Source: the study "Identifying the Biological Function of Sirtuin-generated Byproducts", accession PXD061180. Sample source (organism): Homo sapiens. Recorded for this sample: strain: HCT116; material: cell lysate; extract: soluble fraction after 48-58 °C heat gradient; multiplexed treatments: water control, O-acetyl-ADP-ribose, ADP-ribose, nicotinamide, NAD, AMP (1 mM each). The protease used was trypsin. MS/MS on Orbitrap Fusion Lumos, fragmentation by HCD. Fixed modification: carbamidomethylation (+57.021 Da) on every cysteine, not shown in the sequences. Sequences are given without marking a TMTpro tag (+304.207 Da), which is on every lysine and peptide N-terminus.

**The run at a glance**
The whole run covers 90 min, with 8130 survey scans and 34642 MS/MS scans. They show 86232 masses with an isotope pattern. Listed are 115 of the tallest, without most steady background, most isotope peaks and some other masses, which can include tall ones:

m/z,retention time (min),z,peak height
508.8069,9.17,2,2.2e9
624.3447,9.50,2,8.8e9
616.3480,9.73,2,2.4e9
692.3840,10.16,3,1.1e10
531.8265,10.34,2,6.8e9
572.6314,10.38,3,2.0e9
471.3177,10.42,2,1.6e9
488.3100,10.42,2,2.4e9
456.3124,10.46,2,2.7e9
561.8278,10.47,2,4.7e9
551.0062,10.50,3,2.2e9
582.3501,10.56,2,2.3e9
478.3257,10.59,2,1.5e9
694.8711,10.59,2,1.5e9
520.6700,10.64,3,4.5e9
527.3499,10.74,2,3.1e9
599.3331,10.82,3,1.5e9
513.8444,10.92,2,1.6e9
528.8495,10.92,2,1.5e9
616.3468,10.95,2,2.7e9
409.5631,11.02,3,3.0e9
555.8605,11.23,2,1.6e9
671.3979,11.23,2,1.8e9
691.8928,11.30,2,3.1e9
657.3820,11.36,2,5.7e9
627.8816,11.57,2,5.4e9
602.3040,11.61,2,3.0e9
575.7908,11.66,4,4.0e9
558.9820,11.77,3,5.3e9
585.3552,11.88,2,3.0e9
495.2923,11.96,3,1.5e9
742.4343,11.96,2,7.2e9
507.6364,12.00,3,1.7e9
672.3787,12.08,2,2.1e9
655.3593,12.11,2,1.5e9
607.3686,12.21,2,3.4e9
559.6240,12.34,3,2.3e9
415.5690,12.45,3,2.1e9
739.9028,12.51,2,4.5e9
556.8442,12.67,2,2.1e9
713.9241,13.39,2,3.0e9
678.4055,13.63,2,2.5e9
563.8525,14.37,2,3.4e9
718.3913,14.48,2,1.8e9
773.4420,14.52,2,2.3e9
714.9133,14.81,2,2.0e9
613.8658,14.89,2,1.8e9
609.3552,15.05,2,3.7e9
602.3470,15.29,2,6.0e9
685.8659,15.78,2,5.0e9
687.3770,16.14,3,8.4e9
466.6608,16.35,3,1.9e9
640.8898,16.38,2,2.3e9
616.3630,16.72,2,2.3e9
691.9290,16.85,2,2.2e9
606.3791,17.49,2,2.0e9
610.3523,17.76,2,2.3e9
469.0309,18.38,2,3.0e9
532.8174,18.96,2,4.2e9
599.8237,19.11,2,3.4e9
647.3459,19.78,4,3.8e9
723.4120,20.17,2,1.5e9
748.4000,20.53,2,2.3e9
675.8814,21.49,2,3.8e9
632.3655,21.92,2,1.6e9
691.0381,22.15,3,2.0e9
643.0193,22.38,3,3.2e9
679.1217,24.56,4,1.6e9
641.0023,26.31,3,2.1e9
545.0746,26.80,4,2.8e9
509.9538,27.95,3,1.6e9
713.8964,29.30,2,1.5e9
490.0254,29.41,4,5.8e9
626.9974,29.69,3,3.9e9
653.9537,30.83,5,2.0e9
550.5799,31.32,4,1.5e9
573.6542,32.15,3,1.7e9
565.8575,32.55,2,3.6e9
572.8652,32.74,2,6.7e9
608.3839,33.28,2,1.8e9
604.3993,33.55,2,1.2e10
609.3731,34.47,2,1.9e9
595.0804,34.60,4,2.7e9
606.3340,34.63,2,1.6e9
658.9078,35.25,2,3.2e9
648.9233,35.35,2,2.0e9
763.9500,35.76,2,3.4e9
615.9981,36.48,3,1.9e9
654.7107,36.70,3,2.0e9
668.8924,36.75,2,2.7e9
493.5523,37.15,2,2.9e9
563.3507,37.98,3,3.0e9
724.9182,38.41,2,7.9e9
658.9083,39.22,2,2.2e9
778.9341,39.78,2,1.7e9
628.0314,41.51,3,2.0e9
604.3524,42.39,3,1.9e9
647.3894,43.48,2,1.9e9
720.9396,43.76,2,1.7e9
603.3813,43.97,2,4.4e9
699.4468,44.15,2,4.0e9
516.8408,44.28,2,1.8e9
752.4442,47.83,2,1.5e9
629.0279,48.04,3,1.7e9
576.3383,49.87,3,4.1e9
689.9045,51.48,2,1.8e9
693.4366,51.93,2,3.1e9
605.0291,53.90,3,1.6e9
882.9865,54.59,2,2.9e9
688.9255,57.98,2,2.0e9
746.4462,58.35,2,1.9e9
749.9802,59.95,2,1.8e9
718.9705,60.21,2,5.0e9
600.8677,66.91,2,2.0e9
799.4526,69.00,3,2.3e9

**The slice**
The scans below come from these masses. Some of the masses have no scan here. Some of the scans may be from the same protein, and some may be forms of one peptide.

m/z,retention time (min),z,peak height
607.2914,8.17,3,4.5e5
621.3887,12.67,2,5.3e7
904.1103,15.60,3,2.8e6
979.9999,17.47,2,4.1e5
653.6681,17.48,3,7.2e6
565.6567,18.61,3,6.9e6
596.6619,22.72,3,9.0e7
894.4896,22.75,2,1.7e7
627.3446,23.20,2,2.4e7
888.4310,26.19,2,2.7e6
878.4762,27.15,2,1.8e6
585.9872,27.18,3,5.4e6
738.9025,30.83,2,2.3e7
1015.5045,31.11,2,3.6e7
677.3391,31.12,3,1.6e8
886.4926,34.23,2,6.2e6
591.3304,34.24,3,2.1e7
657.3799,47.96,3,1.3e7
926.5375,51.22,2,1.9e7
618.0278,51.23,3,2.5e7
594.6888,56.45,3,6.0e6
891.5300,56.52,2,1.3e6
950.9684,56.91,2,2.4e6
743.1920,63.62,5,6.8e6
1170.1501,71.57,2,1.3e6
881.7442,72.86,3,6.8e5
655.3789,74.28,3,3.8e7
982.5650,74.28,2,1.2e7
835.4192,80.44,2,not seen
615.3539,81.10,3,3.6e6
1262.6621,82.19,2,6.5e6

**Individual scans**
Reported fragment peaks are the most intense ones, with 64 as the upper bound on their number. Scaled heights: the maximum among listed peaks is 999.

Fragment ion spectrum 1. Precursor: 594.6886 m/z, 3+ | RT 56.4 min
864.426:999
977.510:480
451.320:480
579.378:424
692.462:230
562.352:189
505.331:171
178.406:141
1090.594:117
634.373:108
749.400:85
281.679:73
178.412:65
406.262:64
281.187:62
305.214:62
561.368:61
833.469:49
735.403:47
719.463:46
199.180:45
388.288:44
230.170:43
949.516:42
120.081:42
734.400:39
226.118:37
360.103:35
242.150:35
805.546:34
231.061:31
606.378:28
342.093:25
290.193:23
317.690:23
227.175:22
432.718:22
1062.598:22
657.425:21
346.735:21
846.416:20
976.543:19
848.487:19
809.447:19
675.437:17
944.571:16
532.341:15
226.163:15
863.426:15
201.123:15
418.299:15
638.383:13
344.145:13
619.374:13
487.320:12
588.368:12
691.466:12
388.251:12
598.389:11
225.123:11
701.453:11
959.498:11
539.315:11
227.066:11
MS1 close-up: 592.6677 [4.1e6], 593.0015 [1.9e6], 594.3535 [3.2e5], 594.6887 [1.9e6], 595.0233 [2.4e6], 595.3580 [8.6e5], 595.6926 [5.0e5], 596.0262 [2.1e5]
Fragment annotation:
* 451.32 = y1+
* 226.16 = y1++
* 579.38 = y2+
* 290.19 = y2++
* 692.46 = y3+
* 346.74 = y3++
* 805.55 = y4+
* 406.26 = b1+
* 505.33 = b2+
* 634.37 = b3+
* 749.40 = b4+
* 864.43 = b5+
* 977.51 = b6+
* 1090.59 = b7+
* 561.37 = y2-H2O+
* 562.35 = y2-NH3+
* 281.68 = y2-NH3++
* 675.44 = y3-NH3+
* 487.32 = b2-H2O+
* 846.42 = b5-H2O+
* 959.50 = b6-H2O+
* 606.38 = a3+
* 949.52 = a6+
* 1062.60 = a7+
* 199.18 = internal LL-CO
* 227.18 = internal LL
* 231.06 = internal DD
* 242.15 = internal LQ
* 342.09 = internal EDD-H2O
* 344.15 = internal VED
* 360.10 = internal EDD
* 305.21 = cleaved tag
Peptide: TVEDDLLLQK - confident, 99%

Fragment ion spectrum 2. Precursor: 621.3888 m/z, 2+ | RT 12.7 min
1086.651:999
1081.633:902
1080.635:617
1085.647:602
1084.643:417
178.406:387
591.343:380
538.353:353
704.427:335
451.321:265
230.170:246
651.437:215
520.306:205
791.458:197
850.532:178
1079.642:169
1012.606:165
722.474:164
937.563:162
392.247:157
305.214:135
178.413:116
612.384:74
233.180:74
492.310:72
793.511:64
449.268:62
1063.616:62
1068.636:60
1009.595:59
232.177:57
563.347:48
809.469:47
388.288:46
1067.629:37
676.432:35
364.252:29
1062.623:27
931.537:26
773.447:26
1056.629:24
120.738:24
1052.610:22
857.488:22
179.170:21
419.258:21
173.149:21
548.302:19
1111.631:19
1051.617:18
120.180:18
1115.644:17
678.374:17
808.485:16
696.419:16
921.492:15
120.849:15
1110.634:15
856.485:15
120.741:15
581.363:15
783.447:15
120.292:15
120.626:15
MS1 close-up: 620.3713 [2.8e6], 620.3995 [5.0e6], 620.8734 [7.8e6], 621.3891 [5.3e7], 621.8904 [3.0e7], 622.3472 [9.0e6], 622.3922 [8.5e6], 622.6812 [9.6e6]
Fragment annotation:
* 451.32 = y1+
* 538.35 = y2+
* 651.44 = y3+
* 722.47 = y4+
* 793.51 = y5+
* 850.53 = y6+
* 392.25 = b1+
* 449.27 = b2+
* 520.31 = b3+
* 591.34 = b4+
* 704.43 = b5+
* 791.46 = b6+
* 773.45 = b6-H2O+
* 364.25 = a1+
* 492.31 = a3+
* 563.35 = a4+
* 676.43 = a5+
* 612.38 = prec-H2O++
* 305.21 = cleaved tag
Peptide: SGAALSK - confident, 99%

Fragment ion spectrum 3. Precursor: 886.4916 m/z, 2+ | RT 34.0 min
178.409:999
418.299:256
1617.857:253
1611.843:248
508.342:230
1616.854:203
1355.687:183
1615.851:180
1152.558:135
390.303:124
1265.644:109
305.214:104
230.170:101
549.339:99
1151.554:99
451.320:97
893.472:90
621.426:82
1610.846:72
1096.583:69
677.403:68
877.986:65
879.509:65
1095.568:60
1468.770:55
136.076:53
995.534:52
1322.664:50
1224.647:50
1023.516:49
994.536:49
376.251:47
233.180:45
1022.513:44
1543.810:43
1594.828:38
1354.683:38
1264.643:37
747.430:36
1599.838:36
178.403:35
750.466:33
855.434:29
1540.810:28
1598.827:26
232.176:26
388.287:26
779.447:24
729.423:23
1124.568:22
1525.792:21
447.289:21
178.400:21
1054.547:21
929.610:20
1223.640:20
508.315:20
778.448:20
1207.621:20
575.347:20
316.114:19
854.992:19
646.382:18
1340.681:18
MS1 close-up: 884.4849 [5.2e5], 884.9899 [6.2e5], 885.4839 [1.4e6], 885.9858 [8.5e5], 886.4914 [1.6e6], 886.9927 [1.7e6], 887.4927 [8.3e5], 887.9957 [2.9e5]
Fragment annotation:
* 451.32 = y1+
* 508.34 = y2+
* 621.43 = y3+
* 750.47 = y4+
* 879.51 = y5+
* 994.54 = y6+
* 1223.64 = y8+
* 1354.68 = y9+
* 418.30 = b1+
* 549.34 = b2+
* 677.40 = b3+
* 778.45 = b4+
* 893.47 = b5+
* 1022.51 = b6+
* 1151.55 = b7+
* 1264.64 = b8+
* 390.30 = a1+
* 877.99 = prec-NH3++
* 305.21 = cleaved tag
* 995.53 = y6+ 13C
* 1023.52 = b6+ 13C
* 1152.56 = b7+ 13C
Peptide: IMQTDEEIGK - confident, 99%

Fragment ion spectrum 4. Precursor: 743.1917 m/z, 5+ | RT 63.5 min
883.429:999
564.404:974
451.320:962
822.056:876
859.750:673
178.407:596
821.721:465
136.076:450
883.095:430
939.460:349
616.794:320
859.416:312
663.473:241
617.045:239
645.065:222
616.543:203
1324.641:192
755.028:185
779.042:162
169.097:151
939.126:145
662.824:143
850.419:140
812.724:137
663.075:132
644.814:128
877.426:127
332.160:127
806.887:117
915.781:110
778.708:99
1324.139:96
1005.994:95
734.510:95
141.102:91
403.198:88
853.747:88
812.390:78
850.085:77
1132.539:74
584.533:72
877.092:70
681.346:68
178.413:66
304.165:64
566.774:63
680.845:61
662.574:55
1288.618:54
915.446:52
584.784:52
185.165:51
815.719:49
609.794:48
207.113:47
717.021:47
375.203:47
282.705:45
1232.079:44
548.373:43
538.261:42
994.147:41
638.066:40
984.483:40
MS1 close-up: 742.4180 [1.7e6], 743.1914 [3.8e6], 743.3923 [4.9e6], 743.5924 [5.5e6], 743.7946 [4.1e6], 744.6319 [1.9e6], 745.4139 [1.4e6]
Fragment annotation:
* 451.32 = y1+
* 564.40 = y2+
* 282.71 = y2++
* 663.47 = y3+
* 734.51 = y4+
* 680.85 = b8++
* 806.89 = b10++
* 538.26 = b10+++
* 1005.99 = b14++
* 755.03 = b16+++
* 778.71 = b17+++
* 1232.08 = b18++
* 821.72 = b18+++
* 1288.62 = b19++
* 859.42 = b19+++
* 1324.14 = b20++
* 883.10 = b20+++
* 915.45 = b21+++
* 939.13 = b22+++
* 883.43 = b12-NH3++
* 141.10 = internal AP-CO
* 169.10 = internal AP
* 332.16 = internal PAY
* 403.20 = internal APAY
* 136.08 = Imm-Y
* 681.35 = b8++ 13C
* 779.04 = b17+++ 13C
* 822.06 = b18+++ 13C
* 859.75 = b19+++ 13C
* 915.78 = b21+++ 13C
* 939.46 = b22+++ 13C
* 1324.64 = b20++ 13C
Peptide: FRDEELEHHDIGLDHDAELAPAYAVLK - confident, 99%

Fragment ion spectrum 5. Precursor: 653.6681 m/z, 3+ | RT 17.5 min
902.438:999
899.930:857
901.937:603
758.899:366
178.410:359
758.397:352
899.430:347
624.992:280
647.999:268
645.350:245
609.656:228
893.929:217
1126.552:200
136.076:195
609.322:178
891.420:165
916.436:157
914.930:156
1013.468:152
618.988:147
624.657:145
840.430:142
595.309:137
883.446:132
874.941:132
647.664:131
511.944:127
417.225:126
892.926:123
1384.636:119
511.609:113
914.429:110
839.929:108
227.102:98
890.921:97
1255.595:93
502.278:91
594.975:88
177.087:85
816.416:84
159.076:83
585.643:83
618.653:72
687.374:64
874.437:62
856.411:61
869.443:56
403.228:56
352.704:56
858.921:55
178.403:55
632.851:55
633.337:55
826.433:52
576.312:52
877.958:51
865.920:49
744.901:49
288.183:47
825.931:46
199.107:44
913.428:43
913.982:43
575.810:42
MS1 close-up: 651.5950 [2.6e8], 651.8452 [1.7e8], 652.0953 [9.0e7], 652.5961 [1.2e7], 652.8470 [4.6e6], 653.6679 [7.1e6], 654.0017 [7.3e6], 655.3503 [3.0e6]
Fragment annotation:
* 177.09 = y2+
* 1013.47 = y9+
* 1126.55 = y10+
* 1255.60 = y11+
* 1384.64 = y12+
* 288.18 = b2++
* 352.70 = b3++
* 417.23 = b4++
* 502.28 = b6++
* 575.81 = b7++
* 159.08 = y2-H2O+
* 687.37 = b3-NH3+
* 816.42 = b4-NH3+
* 645.35 = b8-NH3++
* 758.40 = b10-NH3++
* 839.93 = b11-NH3++
* 883.45 = b12-NH3++
* 647.66 = prec-H2O+++
* 648.00 = prec-NH3+++
* 136.08 = Imm-Y
* 576.31 = b7++ 13C
* 758.90 = b10-NH3++ 13C
* 840.43 = b11-NH3++ 13C
Peptide: NREELGFRPEYSAS - confident, 99%

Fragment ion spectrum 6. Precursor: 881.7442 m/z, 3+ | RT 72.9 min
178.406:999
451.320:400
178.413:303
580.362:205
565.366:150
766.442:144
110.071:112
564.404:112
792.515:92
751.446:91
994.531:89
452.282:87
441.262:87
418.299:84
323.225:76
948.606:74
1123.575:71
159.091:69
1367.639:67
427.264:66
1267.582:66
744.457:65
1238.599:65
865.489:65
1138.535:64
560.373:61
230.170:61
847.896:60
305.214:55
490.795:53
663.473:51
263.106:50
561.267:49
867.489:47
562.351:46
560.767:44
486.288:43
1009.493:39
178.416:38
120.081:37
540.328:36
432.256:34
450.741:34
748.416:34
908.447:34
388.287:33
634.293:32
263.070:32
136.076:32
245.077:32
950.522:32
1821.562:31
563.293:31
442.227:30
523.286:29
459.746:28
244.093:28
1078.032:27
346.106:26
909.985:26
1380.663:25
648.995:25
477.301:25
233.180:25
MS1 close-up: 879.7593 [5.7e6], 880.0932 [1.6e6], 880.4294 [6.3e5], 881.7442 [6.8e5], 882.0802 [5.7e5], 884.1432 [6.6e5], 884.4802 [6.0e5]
Fragment annotation:
* 451.32 = y1+
* 580.36 = y2+
* 766.44 = y3+
* 867.49 = y4+
* 452.28 = b1+
* 565.37 = b2+
* 751.45 = b3+
* 865.49 = b4+
* 994.53 = b5+
* 1123.58 = b6+
* 1238.60 = b7+
* 1367.64 = b8+
* 562.35 = y2-H2O+
* 950.52 = y5-CH4SO+
* 120.08 = Imm-F
* 159.09 = Imm-W
* 305.21 = cleaved tag
Peptide: FLWNEEDEM[+15.9949]DM[+15.9949]TWEK - confident, 99%

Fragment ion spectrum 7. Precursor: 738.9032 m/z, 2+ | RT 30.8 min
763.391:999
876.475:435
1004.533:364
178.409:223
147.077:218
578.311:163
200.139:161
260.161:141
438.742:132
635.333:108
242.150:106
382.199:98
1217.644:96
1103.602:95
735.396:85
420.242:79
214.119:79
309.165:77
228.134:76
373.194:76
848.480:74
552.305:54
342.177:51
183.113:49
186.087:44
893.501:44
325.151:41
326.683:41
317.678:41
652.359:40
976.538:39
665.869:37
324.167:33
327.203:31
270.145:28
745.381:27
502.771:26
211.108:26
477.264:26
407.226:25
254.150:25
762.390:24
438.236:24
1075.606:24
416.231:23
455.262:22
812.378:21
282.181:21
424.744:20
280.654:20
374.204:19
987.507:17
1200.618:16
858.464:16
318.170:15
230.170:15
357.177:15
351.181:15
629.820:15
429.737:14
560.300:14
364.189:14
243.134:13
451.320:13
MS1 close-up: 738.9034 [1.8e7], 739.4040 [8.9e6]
Fragment annotation:
* 147.08 = y1+
* 260.16 = y2+
* 374.20 = y3+
* 420.24 = b1+
* 477.26 = b2+
* 578.31 = b3+
* 635.33 = b4+
* 763.39 = b5+
* 876.48 = b6+
* 1004.53 = b7+
* 1103.60 = b8+
* 1217.64 = b9+
* 242.15 = y2-H2O+
* 243.13 = y2-NH3+
* 357.18 = y3-NH3+
* 455.26 = y4-H2O+
* 560.30 = b3-H2O+
* 745.38 = b5-H2O+
* 858.46 = b6-H2O+
* 987.51 = b7-NH3+
* 1200.62 = b9-NH3+
* 735.40 = a5+
* 848.48 = a6+
* 976.54 = a7+
* 1075.61 = a8+
* 186.09 = internal GQ
* 200.14 = internal QV-CO
* 214.12 = internal VN
* 228.13 = internal QV
* 327.20 = internal VNI
* 342.18 = internal QVN
Peptide: DGTGQIQVNIQ - confident, 99%

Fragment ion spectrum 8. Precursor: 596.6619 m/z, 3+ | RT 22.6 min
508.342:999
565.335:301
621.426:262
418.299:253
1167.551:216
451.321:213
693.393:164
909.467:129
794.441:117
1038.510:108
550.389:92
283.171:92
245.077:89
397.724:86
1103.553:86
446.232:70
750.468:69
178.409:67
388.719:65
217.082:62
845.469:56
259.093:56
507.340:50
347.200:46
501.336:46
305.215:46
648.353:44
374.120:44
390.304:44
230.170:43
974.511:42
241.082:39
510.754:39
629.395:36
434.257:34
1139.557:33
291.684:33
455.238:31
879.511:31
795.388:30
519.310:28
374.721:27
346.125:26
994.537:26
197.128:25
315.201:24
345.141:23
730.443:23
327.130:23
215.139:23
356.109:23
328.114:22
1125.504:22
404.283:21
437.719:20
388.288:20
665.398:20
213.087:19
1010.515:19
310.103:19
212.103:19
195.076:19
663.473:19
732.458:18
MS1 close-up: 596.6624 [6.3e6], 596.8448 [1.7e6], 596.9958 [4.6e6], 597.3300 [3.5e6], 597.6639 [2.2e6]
Relative to scan 3, the neutral mass is about 16.00 Da heavier. Recurring here: scan 3's b1+, y1+, y2+, y3+, y4+, y5+ and y6+. Moved by the same mass: scan 3's b2+ to 565.34, b3+ to 693.39, b4+ to 794.44, b5+ to 909.47, b6+ to 1038.51.
Fragment annotation:
* 451.32 = y1+
* 508.34 = y2+
* 621.43 = y3+
* 750.47 = y4+
* 879.51 = y5+
* 994.54 = y6+
* 418.30 = b1+
* 565.34 = b2+
* 693.39 = b3+
* 794.44 = b4+
* 909.47 = b5+
* 1038.51 = b6+
* 1167.55 = b7+
* 732.46 = y4-H2O+
* 501.34 = b2-CH4SO+
* 629.40 = b3-CH4SO+
* 730.44 = b4-CH4SO+
* 845.47 = b5-CH4SO+
* 974.51 = b6-CH4SO+
* 1103.55 = b7-CH4SO+
* 390.30 = a1+
* 665.40 = a3+
* 1010.52 = a6+
* 1139.56 = a7+
* 217.08 = internal TD
* 241.08 = internal EE-H2O
* 245.08 = internal DE
* 259.09 = internal EE
* 327.13 = internal QTD-H2O
* 328.11 = internal TDE-H2O
* 345.14 = internal QTD
* 346.13 = internal TDE
* 356.11 = internal DEE-H2O
* 374.12 = internal DEE
* 305.22 = cleaved tag
Peptide: IM[+15.9949]QTDEEIGK - confident, 99%

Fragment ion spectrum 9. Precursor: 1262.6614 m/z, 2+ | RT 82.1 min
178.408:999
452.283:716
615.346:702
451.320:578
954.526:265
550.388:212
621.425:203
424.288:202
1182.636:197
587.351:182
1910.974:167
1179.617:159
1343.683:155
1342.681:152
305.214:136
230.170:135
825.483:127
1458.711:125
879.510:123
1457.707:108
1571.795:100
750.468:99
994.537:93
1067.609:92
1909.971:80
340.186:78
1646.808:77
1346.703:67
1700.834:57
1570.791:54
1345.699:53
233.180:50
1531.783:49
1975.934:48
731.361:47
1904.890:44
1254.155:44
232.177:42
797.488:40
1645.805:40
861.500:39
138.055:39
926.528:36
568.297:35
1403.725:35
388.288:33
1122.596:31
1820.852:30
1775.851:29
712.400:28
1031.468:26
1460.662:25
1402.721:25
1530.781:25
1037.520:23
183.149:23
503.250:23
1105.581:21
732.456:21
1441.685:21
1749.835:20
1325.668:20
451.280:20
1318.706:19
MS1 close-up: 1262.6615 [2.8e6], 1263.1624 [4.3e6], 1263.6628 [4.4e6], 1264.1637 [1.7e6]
Fragment annotation:
* 451.32 = y1+
* 550.39 = y2+
* 621.43 = y3+
* 750.47 = y4+
* 879.51 = y5+
* 994.54 = y6+
* 1122.60 = y7+
* 1179.62 = y8+
* 1342.68 = y9+
* 1457.71 = y10+
* 1570.79 = y11+
* 1909.97 = y14+
* 452.28 = b1+
* 615.35 = b2+
* 712.40 = b3+
* 825.48 = b4+
* 954.53 = b5+
* 1067.61 = b6+
* 1182.64 = b7+
* 1345.70 = b8+
* 1402.72 = b9+
* 1530.78 = b10+
* 1645.81 = b11+
* 732.46 = y4-H2O+
* 861.50 = y5-H2O+
* 424.29 = a1+
* 587.35 = a2+
* 797.49 = a4+
* 926.53 = a5+
* 1254.16 = prec-NH3++
* 340.19 = internal PLE
* 503.25 = internal YPLE
* 568.30 = internal PLEID
* 731.36 = internal PLEIDY
* 305.21 = cleaved tag
* 1343.68 = y9+ 13C
* 1346.70 = b8+ 13C
* 1403.73 = b9+ 13C
* 1458.71 = y10+ 13C
* 1571.80 = y11+ 13C
* 1646.81 = b11+ 13C
* 1910.97 = y14+ 13C
Peptide: FYPLEIDYGQDEEAVK - confident, 99%

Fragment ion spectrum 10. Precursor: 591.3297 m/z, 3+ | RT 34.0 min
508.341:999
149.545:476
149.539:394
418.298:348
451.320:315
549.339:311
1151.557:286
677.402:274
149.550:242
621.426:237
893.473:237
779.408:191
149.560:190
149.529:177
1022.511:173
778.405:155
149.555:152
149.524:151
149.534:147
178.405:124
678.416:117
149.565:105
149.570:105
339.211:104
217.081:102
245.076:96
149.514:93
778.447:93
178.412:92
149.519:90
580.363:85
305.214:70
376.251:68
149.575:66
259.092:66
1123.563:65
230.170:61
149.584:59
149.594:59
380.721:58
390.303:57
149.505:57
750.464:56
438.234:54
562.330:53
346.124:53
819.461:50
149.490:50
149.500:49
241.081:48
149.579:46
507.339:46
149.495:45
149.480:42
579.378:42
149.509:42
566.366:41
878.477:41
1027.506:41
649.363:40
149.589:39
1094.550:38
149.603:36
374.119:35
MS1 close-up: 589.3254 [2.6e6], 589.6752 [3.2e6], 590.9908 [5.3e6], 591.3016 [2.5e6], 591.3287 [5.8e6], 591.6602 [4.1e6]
Same neutral mass as scan 3, in a different charge state and at about the same time. The peaks in common include scan 3's b4+, b5+, b6+, b7+, y1+, y2+, y3+ and y4+.
Fragment annotation:
* 451.32 = y1+
* 508.34 = y2+
* 621.43 = y3+
* 750.46 = y4+
* 418.30 = b1+
* 549.34 = b2+
* 677.40 = b3+
* 778.45 = b4+
* 893.47 = b5+
* 1022.51 = b6+
* 1151.56 = b7+
* 390.30 = a1+
* 1123.56 = a7+
* 217.08 = internal TD
* 241.08 = internal EE-H2O
* 245.08 = internal DE
* 259.09 = internal EE
* 346.12 = internal TDE
* 374.12 = internal DEE
* 305.21 = cleaved tag
Peptide: IMQTDEEIGK - confident, 99%

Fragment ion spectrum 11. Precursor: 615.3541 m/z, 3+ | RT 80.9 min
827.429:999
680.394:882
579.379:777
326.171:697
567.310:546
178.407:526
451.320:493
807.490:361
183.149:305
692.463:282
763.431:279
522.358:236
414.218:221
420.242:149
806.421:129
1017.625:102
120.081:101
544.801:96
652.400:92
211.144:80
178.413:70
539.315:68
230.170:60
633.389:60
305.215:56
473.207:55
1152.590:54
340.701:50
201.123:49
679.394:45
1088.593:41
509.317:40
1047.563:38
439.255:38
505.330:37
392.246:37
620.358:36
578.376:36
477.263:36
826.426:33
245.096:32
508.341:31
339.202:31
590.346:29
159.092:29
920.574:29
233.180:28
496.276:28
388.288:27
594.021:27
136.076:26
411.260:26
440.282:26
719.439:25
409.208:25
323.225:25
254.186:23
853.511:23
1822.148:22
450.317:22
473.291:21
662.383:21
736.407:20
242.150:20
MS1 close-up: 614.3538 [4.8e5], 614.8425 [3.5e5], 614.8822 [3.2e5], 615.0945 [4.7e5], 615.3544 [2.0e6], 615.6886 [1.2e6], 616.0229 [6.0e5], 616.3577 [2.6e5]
Fragment annotation:
* 451.32 = y1+
* 522.36 = y2+
* 579.38 = y3+
* 692.46 = y4+
* 807.49 = y5+
* 920.57 = y6+
* 1017.63 = y7+
* 509.32 = y7++
* 420.24 = b1+
* 567.31 = b2+
* 680.39 = b3+
* 827.43 = b4+
* 1152.59 = b7+
* 505.33 = y2-NH3+
* 662.38 = b3-H2O+
* 763.43 = b4-CH4SO+
* 1088.59 = b7-CH4SO+
* 392.25 = a1+
* 539.32 = a2+
* 652.40 = a3+
* 594.02 = prec-CH4SO+++
* 183.15 = internal PL-CO
* 211.14 = internal PL
* 242.15 = internal LGA
* 245.10 = internal M[+15.9949]P
* 326.17 = internal PLD
* 439.26 = internal PLDL
* 473.21 = internal M[+15.9949]PLD
* 496.28 = internal PLDLG
* 120.08 = Imm-F
* 305.22 = cleaved tag
Peptide: DFIM[+15.9949]PLDLGAK - confident, 99%

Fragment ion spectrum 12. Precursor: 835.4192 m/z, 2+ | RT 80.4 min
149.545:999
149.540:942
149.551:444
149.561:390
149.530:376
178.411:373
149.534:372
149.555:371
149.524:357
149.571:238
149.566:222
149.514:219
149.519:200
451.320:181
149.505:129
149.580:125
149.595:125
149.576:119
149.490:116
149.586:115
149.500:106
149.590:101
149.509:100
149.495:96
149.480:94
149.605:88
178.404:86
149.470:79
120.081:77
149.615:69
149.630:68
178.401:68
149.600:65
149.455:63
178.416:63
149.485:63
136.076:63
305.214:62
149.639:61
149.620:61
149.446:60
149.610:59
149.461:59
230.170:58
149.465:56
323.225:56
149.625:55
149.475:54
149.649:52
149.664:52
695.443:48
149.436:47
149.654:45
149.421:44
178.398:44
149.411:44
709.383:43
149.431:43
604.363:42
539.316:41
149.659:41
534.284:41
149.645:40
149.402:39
Fragment annotation: none made
Peptide: not identified

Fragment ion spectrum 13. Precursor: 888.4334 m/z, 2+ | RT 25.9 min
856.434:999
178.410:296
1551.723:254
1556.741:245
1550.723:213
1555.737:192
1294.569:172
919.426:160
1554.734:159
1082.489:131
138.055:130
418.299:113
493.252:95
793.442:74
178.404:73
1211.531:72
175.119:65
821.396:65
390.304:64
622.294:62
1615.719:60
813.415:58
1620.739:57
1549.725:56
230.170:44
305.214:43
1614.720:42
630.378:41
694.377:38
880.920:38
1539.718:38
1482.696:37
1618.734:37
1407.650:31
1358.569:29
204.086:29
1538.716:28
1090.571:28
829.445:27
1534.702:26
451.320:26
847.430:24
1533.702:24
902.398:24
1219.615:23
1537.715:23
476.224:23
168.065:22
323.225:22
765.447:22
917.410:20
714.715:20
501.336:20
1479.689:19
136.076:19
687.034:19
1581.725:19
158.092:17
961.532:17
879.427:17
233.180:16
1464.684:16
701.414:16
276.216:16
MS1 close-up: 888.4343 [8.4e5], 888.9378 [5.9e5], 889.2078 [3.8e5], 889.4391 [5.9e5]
Fragment annotation:
* 175.12 = y1+
* 493.25 = y4+
* 622.29 = y5+
* 919.43 = y8+
* 1082.49 = y9+
* 1211.53 = y10+
* 1358.57 = y11+
* 418.30 = b1+
* 694.38 = b3+
* 158.09 = y1-NH3+
* 476.22 = y4-NH3+
* 902.40 = y8-NH3+
* 1294.57 = y11-CH4SO+
* 501.34 = b2-CH4SO+
* 630.38 = b3-CH4SO+
* 793.44 = b4-CH4SO+
* 961.53 = b6-CH4SO+
* 1090.57 = b7-CH4SO+
* 1219.62 = b8-CH4SO+
* 390.30 = a1+
* 856.43 = prec-CH4SO++
* 879.43 = prec-H2O++
* 136.08 = Imm-Y
* 305.21 = cleaved tag
Peptide: LM[+15.9949]EYPAEENGFR - confident, 99%

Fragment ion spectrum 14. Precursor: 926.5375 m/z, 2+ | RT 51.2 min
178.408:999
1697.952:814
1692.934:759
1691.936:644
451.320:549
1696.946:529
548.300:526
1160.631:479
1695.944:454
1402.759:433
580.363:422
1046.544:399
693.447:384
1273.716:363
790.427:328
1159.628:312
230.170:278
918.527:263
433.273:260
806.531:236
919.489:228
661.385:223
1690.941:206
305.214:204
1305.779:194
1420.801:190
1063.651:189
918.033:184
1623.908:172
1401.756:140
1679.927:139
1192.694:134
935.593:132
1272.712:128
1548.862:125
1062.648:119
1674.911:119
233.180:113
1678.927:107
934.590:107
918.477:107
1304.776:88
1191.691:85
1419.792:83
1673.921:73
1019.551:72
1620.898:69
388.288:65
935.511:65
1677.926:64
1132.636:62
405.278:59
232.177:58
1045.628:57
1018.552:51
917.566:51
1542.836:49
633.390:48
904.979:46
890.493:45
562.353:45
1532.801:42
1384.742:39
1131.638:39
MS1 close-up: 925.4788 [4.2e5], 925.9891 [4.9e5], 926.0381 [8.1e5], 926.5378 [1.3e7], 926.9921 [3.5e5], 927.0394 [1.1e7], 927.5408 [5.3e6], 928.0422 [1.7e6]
Fragment annotation:
* 451.32 = y1+
* 580.36 = y2+
* 693.45 = y3+
* 806.53 = y4+
* 934.59 = y5+
* 1062.65 = y6+
* 1191.69 = y7+
* 1304.78 = y8+
* 1419.79 = y9+
* 433.27 = b1+
* 548.30 = b2+
* 661.39 = b3+
* 790.43 = b4+
* 1046.54 = b6+
* 1159.63 = b7+
* 1272.71 = b8+
* 1401.76 = b9+
* 562.35 = y2-H2O+
* 917.57 = y5-NH3+
* 1045.63 = y6-NH3+
* 405.28 = a1+
* 633.39 = a3+
* 1018.55 = a6+
* 1131.64 = a7+
* 918.03 = prec-NH3++
* 305.21 = cleaved tag
* 918.53 = prec-NH3++ 13C
Peptide: QDLEQQLLEK - confident, 99%

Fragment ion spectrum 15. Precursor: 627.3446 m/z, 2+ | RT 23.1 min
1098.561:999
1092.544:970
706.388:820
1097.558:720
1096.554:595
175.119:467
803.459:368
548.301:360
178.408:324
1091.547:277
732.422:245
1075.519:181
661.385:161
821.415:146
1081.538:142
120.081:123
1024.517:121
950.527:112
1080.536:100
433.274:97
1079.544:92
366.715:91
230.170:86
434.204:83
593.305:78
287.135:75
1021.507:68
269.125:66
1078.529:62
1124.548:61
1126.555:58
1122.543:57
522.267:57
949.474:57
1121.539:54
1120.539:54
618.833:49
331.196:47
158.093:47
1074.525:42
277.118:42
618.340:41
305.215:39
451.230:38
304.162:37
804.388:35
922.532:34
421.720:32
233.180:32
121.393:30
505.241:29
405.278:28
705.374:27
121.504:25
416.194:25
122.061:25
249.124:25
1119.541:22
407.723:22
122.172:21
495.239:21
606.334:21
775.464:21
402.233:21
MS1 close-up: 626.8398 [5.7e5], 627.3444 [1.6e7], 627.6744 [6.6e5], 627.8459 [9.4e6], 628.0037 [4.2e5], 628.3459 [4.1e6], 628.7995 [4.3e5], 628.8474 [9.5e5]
Fragment annotation:
* 175.12 = y1+
* 304.16 = y2+
* 451.23 = y3+
* 522.27 = y4+
* 593.31 = y5+
* 706.39 = y6+
* 821.42 = y7+
* 433.27 = b1+
* 548.30 = b2+
* 661.39 = b3+
* 732.42 = b4+
* 803.46 = b5+
* 950.53 = b6+
* 158.09 = y1-NH3+
* 287.14 = y2-NH3+
* 434.20 = y3-NH3+
* 505.24 = y4-NH3+
* 804.39 = y7-NH3+
* 405.28 = a1+
* 775.46 = a5+
* 922.53 = a6+
* 618.34 = prec-H2O++
* 618.83 = prec-NH3++
* 120.08 = Imm-F
* 305.22 = cleaved tag
Peptide: QDLAAFER - confident, 99%

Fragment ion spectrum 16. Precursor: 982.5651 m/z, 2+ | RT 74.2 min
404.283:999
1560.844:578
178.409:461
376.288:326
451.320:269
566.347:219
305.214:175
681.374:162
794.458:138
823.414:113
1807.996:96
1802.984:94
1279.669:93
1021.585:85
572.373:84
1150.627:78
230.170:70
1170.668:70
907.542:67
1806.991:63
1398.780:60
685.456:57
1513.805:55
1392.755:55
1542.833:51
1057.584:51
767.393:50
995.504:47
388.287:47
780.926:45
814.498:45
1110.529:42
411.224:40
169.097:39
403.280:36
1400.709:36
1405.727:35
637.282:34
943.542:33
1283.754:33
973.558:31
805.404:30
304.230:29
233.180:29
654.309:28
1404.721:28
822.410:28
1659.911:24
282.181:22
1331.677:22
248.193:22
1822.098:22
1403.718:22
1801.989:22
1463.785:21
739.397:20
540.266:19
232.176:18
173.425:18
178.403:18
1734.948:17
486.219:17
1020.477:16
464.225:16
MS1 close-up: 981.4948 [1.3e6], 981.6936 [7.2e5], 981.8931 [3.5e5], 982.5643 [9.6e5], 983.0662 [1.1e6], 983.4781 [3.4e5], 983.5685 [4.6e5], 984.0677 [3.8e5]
Fragment annotation:
* 451.32 = y1+
* 566.35 = y2+
* 681.37 = y3+
* 794.46 = y4+
* 907.54 = y5+
* 1021.59 = y6+
* 1150.63 = y7+
* 1279.67 = y8+
* 1392.76 = y9+
* 1463.79 = y10+
* 1560.84 = y11+
* 780.93 = y11++
* 404.28 = b1+
* 572.37 = b3+
* 685.46 = b4+
* 814.50 = b5+
* 943.54 = b6+
* 1057.58 = b7+
* 1170.67 = b8+
* 1283.75 = b9+
* 1398.78 = b10+
* 1513.81 = b11+
* 1542.83 = y11-H2O+
* 376.29 = a1+
* 973.56 = prec-H2O++
* 169.10 = internal PA
* 282.18 = internal PAI
* 411.22 = internal PAIE
* 486.22 = internal IEEN
* 540.27 = internal PAIEE
* 654.31 = internal PAIEEN
* 305.21 = cleaved tag
Peptide: VPAIEENLLDDK - confident, 99%

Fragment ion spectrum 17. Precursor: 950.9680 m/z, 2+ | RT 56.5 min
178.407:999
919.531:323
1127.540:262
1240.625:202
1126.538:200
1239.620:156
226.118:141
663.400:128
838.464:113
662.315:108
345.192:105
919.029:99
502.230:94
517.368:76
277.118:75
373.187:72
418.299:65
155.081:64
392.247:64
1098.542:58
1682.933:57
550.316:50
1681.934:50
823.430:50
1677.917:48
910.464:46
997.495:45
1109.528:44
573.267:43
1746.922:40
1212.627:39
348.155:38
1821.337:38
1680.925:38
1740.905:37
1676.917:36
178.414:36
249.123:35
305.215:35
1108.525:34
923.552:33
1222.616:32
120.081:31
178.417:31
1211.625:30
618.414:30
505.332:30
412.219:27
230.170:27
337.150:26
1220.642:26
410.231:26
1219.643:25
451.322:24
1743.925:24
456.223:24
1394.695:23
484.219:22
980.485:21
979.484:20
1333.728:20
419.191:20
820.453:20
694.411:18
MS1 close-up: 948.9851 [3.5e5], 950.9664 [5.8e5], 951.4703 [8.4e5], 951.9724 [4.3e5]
Fragment annotation:
* 662.32 = y7+
* 392.25 = b1+
* 550.32 = b3+
* 663.40 = b4+
* 823.43 = b5+
* 910.46 = b6+
* 997.50 = b7+
* 1126.54 = b8+
* 1239.62 = b9+
* 419.19 = y4-H2O+
* 979.48 = b7-H2O+
* 1108.53 = b8-H2O+
* 1098.54 = a8+
* 1211.63 = a9+
* 120.08 = Imm-F
* 305.22 = cleaved tag
* 980.49 = b7-H2O+ 13C
* 1109.53 = b8-H2O+ 13C
* 1127.54 = b8+ 13C
* 1212.63 = a9+ 13C
* 1240.63 = b9+ 13C
Peptide: SGTICSSELPGAFEAA - confident, 99%

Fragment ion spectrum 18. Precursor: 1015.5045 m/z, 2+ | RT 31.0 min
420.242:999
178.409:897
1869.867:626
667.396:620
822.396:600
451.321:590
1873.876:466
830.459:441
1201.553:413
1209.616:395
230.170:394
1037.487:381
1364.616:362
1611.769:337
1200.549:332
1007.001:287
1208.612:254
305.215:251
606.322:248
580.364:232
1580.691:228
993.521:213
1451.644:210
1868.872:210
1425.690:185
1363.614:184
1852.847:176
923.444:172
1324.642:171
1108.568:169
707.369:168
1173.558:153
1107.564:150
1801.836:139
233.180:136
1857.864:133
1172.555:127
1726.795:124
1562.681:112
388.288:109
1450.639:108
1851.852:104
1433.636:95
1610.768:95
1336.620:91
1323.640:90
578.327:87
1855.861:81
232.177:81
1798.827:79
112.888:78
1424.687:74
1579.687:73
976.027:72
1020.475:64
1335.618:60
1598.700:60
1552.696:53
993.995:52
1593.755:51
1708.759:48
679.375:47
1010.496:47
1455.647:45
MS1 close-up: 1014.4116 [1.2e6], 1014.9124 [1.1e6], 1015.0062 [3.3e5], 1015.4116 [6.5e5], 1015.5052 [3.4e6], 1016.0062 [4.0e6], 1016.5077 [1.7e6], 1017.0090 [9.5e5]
Fragment annotation:
* 451.32 = y1+
* 580.36 = y2+
* 667.40 = y3+
* 830.46 = y4+
* 993.52 = y5+
* 1107.56 = y6+
* 1208.61 = y7+
* 1323.64 = y8+
* 1424.69 = y9+
* 1610.77 = y10+
* 420.24 = b1+
* 606.32 = b2+
* 707.37 = b3+
* 822.40 = b4+
* 923.44 = b5+
* 1037.49 = b6+
* 1200.55 = b7+
* 1363.61 = b8+
* 1450.64 = b9+
* 1579.69 = b10+
* 1593.76 = y10-NH3+
* 578.33 = a2+
* 679.38 = a3+
* 1172.56 = a7+
* 1335.62 = a8+
* 1007.00 = prec-NH3++
* 305.22 = cleaved tag
* 1108.57 = y6+ 13C
* 1173.56 = a7+ 13C
* 1201.55 = b7+ 13C
* 1336.62 = a8+ 13C
Peptide: DWTDTNYYSEK - confident, 99%

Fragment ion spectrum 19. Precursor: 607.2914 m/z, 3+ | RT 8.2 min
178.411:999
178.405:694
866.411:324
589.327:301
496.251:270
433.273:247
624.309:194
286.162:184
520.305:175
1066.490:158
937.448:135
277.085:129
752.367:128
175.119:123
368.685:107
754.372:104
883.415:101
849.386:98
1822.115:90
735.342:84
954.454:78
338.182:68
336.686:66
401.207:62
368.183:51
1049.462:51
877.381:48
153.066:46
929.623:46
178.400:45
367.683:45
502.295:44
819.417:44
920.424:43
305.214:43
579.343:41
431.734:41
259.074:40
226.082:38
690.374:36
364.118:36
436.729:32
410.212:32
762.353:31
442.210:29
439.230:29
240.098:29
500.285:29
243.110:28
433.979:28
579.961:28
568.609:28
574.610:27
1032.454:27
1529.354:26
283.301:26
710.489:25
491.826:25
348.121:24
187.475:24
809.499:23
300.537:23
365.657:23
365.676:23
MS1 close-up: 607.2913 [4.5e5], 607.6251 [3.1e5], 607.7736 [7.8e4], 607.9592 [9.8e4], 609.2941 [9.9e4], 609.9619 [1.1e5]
Fragment annotation:
* 175.12 = y1+
* 338.18 = y2+
* 439.23 = y3+
* 496.25 = y4+
* 624.31 = y5+
* 752.37 = y6+
* 866.41 = y7+
* 937.45 = y8+
* 1066.49 = y9+
* 433.27 = b1+
* 520.31 = b2+
* 754.37 = b4+
* 883.42 = b5+
* 954.45 = b6+
* 735.34 = y6-NH3+
* 367.68 = y6-H2O++
* 849.39 = y7-NH3+
* 920.42 = y8-NH3+
* 1049.46 = y9-NH3+
* 502.30 = b2-H2O+
* 589.33 = b3-H2O+
* 690.37 = b4-CH4SO+
* 819.42 = b5-CH4SO+
* 579.34 = a3+
* 243.11 = internal NQ
* 259.07 = internal M[+15.9949]E-H2O
* 277.09 = internal M[+15.9949]E
* 348.12 = internal M[+15.9949]EA
* 364.12 = internal SM[+15.9949]E
* 305.21 = cleaved tag
Peptide: QSSM[+15.9949]EANQQGTYR - confident, 99%

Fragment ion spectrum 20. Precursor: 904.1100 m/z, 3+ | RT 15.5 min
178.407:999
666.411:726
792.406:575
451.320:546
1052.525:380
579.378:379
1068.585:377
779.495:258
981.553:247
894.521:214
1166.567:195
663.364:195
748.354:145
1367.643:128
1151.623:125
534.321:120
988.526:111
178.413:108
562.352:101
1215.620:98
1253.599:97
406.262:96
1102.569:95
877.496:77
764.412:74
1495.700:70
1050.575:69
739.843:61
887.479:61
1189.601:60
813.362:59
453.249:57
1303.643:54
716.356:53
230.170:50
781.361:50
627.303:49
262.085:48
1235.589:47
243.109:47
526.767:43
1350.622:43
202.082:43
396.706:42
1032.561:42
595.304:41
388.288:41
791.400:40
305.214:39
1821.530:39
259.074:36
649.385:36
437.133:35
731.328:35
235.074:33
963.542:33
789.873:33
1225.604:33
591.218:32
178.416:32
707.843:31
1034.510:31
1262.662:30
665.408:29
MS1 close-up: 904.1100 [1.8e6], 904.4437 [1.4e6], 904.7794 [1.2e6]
Fragment annotation:
* 451.32 = y1+
* 579.38 = y2+
* 666.41 = y3+
* 779.50 = y4+
* 894.52 = y5+
* 981.55 = y6+
* 1068.59 = y7+
* 1215.62 = y8+
* 406.26 = b1+
* 534.32 = b2+
* 663.36 = b3+
* 792.41 = b4+
* 1052.53 = b6+
* 1166.57 = b7+
* 1253.60 = b8+
* 1367.64 = b9+
* 1495.70 = b10+
* 562.35 = y2-NH3+
* 649.39 = y3-NH3+
* 877.50 = y5-NH3+
* 963.54 = y6-H2O+
* 1050.58 = y7-H2O+
* 1151.62 = y8-CH4SO+
* 887.48 = b5-H2O+
* 988.53 = b6-CH4SO+
* 1034.51 = b6-H2O+
* 1102.57 = b7-CH4SO+
* 1189.60 = b8-CH4SO+
* 1235.59 = b8-H2O+
* 1303.64 = b9-CH4SO+
* 1350.62 = b9-NH3+
* 764.41 = a4+
* 1225.60 = a8+
* 202.08 = internal NS
* 235.07 = internal M[+15.9949]S
* 243.11 = internal NQ
* 262.09 = internal M[+15.9949]N
* 437.13 = internal M[+15.9949]SSD
* 305.21 = cleaved tag
Peptide: TQEELM[+15.9949]NSNQM[+15.9949]SSDLSQK - confident, 99%

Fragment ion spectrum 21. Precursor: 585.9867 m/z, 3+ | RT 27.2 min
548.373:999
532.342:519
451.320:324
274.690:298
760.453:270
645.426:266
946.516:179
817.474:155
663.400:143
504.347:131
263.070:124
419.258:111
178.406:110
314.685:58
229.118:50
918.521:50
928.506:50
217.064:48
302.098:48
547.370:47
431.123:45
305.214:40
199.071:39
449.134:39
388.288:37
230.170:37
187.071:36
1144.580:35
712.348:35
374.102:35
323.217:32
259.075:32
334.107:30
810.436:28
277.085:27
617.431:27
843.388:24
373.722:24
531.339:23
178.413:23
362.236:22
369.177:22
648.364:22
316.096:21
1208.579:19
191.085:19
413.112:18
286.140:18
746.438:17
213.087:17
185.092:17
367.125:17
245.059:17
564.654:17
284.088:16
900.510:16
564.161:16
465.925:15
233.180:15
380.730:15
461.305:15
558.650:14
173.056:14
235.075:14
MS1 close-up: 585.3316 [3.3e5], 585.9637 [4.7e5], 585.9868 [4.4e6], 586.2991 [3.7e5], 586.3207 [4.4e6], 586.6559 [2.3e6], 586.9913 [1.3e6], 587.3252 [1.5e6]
Fragment annotation:
* 451.32 = y1+
* 548.37 = y2+
* 274.69 = y2++
* 663.40 = y3+
* 810.44 = y4+
* 362.24 = b1+
* 419.26 = b2+
* 532.34 = b3+
* 645.43 = b4+
* 760.45 = b5+
* 817.47 = b6+
* 946.52 = b7+
* 1208.58 = b9+
* 746.44 = y4-CH4SO+
* 928.51 = b7-H2O+
* 1144.58 = b9-CH4SO+
* 504.35 = a3+
* 617.43 = a4+
* 918.52 = a7+
* 564.65 = prec-CH4SO+++
* 173.06 = internal DG
* 185.09 = internal DP-CO
* 187.07 = internal GE
* 213.09 = internal DP
* 229.12 = internal LD
* 235.08 = internal M[+15.9949]D-CO
* 259.08 = internal EM[+15.9949]-H2O
* 263.07 = internal M[+15.9949]D
* 277.09 = internal EM[+15.9949]
* 284.09 = internal DGE-H2O
* 286.14 = internal LDG
* 302.10 = internal DGE
* 316.10 = internal GEM[+15.9949]-H2O
* 334.11 = internal GEM[+15.9949]
* 449.13 = internal DGEM[+15.9949]
* 305.21 = cleaved tag
Peptide: GGILDGEM[+15.9949]DPK - confident, 99%

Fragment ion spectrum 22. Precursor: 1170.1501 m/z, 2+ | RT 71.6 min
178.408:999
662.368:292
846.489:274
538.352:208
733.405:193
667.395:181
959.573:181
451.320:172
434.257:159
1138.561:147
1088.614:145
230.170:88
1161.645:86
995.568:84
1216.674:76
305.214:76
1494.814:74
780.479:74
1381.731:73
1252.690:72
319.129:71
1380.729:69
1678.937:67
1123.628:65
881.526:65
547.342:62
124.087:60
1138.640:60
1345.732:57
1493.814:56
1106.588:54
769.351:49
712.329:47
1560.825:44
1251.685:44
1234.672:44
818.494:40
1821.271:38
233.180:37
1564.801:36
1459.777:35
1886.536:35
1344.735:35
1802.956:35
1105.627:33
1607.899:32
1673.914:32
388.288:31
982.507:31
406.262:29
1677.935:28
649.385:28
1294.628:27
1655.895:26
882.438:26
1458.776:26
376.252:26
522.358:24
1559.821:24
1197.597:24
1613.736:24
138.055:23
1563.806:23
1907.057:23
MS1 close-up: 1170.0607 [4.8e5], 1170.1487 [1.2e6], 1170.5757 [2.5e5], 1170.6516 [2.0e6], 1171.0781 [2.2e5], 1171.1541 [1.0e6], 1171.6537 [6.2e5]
Fragment annotation:
* 451.32 = y1+
* 538.35 = y2+
* 667.40 = y3+
* 780.48 = y4+
* 881.53 = y5+
* 995.57 = y6+
* 1123.63 = y7+
* 1251.69 = y8+
* 1380.73 = y9+
* 1493.81 = y10+
* 1677.94 = y12+
* 434.26 = b1+
* 547.34 = b2+
* 662.37 = b3+
* 733.41 = b4+
* 846.49 = b5+
* 959.57 = b6+
* 1088.61 = b7+
* 1216.67 = b8+
* 1344.74 = b9+
* 1458.78 = b10+
* 1559.82 = b11+
* 649.39 = y3-H2O+
* 1105.63 = y7-H2O+
* 1655.90 = b12-NH3+
* 406.26 = a1+
* 818.49 = a5+
* 1161.65 = prec-NH3++
* 305.21 = cleaved tag
* 1345.73 = b9+ 13C
* 1381.73 = y9+ 13C
* 1459.78 = b10+ 13C
* 1494.81 = y10+ 13C
* 1560.83 = b11+ 13C
Peptide: ELDALLEQQNTIESK - confident, 99%

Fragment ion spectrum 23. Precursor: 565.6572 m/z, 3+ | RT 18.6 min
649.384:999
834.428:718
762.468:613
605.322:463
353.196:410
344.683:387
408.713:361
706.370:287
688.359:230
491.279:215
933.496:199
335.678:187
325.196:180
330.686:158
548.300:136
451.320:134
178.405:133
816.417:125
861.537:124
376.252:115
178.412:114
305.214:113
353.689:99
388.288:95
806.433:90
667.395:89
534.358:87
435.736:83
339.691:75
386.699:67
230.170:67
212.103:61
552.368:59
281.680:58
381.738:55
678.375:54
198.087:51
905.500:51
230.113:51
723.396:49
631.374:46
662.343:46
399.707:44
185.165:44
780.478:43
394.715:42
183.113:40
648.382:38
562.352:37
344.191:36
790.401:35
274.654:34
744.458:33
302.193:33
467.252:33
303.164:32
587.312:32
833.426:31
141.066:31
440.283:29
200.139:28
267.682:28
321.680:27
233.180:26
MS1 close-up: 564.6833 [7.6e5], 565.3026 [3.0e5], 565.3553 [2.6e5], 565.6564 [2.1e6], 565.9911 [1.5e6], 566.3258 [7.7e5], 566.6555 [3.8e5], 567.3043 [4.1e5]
Fragment annotation: none made
Peptide: no peptide assigned

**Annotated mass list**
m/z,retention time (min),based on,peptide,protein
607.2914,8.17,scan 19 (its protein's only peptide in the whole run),QSSM[+15.9949]EANQQGTYR,ZCCHC2 (rests on one peptide)
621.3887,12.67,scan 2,SGAALSK,PARP1
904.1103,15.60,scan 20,TQEELM[+15.9949]NSNQM[+15.9949]SSDLSQK,GOLGA1
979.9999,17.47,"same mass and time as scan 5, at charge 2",NREELGFRPEYSAS,PARP1
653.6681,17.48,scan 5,NREELGFRPEYSAS,PARP1
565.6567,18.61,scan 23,unknown,-
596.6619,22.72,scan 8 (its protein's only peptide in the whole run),IM[+15.9949]QTDEEIGK,DRAP1 (rests on one peptide)
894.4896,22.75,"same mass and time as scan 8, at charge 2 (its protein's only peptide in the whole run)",IM[+15.9949]QTDEEIGK,DRAP1 (rests on one peptide)
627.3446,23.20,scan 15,QDLAAFER,D2HGDH
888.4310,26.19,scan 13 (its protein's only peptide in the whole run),LM[+15.9949]EYPAEENGFR,ATG5 (rests on one peptide)
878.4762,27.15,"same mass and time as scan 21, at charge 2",GGILDGEM[+15.9949]DPK,CRTC2
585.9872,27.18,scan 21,GGILDGEM[+15.9949]DPK,CRTC2
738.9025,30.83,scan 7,DGTGQIQVNIQ,CAPNS1
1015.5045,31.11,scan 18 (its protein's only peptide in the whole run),DWTDTNYYSEK,TSPAN6 (rests on one peptide)
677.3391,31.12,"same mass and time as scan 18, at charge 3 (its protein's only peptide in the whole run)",DWTDTNYYSEK,TSPAN6 (rests on one peptide)
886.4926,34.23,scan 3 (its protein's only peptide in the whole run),IMQTDEEIGK,DRAP1 (rests on one peptide)
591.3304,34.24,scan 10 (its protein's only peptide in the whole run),IMQTDEEIGK,DRAP1 (rests on one peptide)
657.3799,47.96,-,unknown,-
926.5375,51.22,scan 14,QDLEQQLLEK,GOLGA1
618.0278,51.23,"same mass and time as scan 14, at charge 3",QDLEQQLLEK,GOLGA1
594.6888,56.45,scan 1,TVEDDLLLQK,FRA10AC1
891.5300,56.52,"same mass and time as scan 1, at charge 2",TVEDDLLLQK,FRA10AC1
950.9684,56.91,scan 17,SGTICSSELPGAFEAA,CAPNS1
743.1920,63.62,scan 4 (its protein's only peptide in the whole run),FRDEELEHHDIGLDHDAELAPAYAVLK,COQ7 (rests on one peptide)
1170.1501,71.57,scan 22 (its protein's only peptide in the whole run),ELDALLEQQNTIESK,COG4 (rests on one peptide)
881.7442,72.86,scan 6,FLWNEEDEM[+15.9949]DM[+15.9949]TWEK,FRA10AC1
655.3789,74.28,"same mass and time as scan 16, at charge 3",VPAIEENLLDDK,CRTC2
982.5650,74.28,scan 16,VPAIEENLLDDK,CRTC2
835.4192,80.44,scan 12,unknown,-
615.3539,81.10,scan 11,DFIM[+15.9949]PLDLGAK,D2HGDH
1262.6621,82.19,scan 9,FYPLEIDYGQDEEAVK,PARP1

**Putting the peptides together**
- Scans 1 and 6: 2 peptides of Protein FRA10AC1 (FRA10AC1, Q70Z53). These scans cover residues 27-36 and 115-129 of its 315 residues.
- Scans 2, 5 and 9: 3 peptides of Poly [ADP-ribose] polymerase 1 (PARP1, P09874). These scans cover residues 166-179, 499-505 and 638-653 of its 1014 residues.
- Scans 7 and 17: 2 peptides of Calpain small subunit 1 (CAPNS1, P04632). These scans cover residues 186-201 and 249-259 of its 268 residues.
- Scans 11 and 15: 2 peptides of D-2-hydroxyglutarate dehydrogenase, mitochondrial (D2HGDH, Q8N465). These scans cover residues 65-72 and 185-195 of its 521 residues.
- Scans 14 and 20: 2 peptides of Golgin subfamily A member 1 (GOLGA1, Q92805). These scans cover residues 212-229 and 624-633 of its 767 residues.
- Scans 16 and 21: 2 peptides of CREB-regulated transcription coactivator 2 (CRTC2, Q53ET0). These scans cover residues 202-224 of its 693 residues.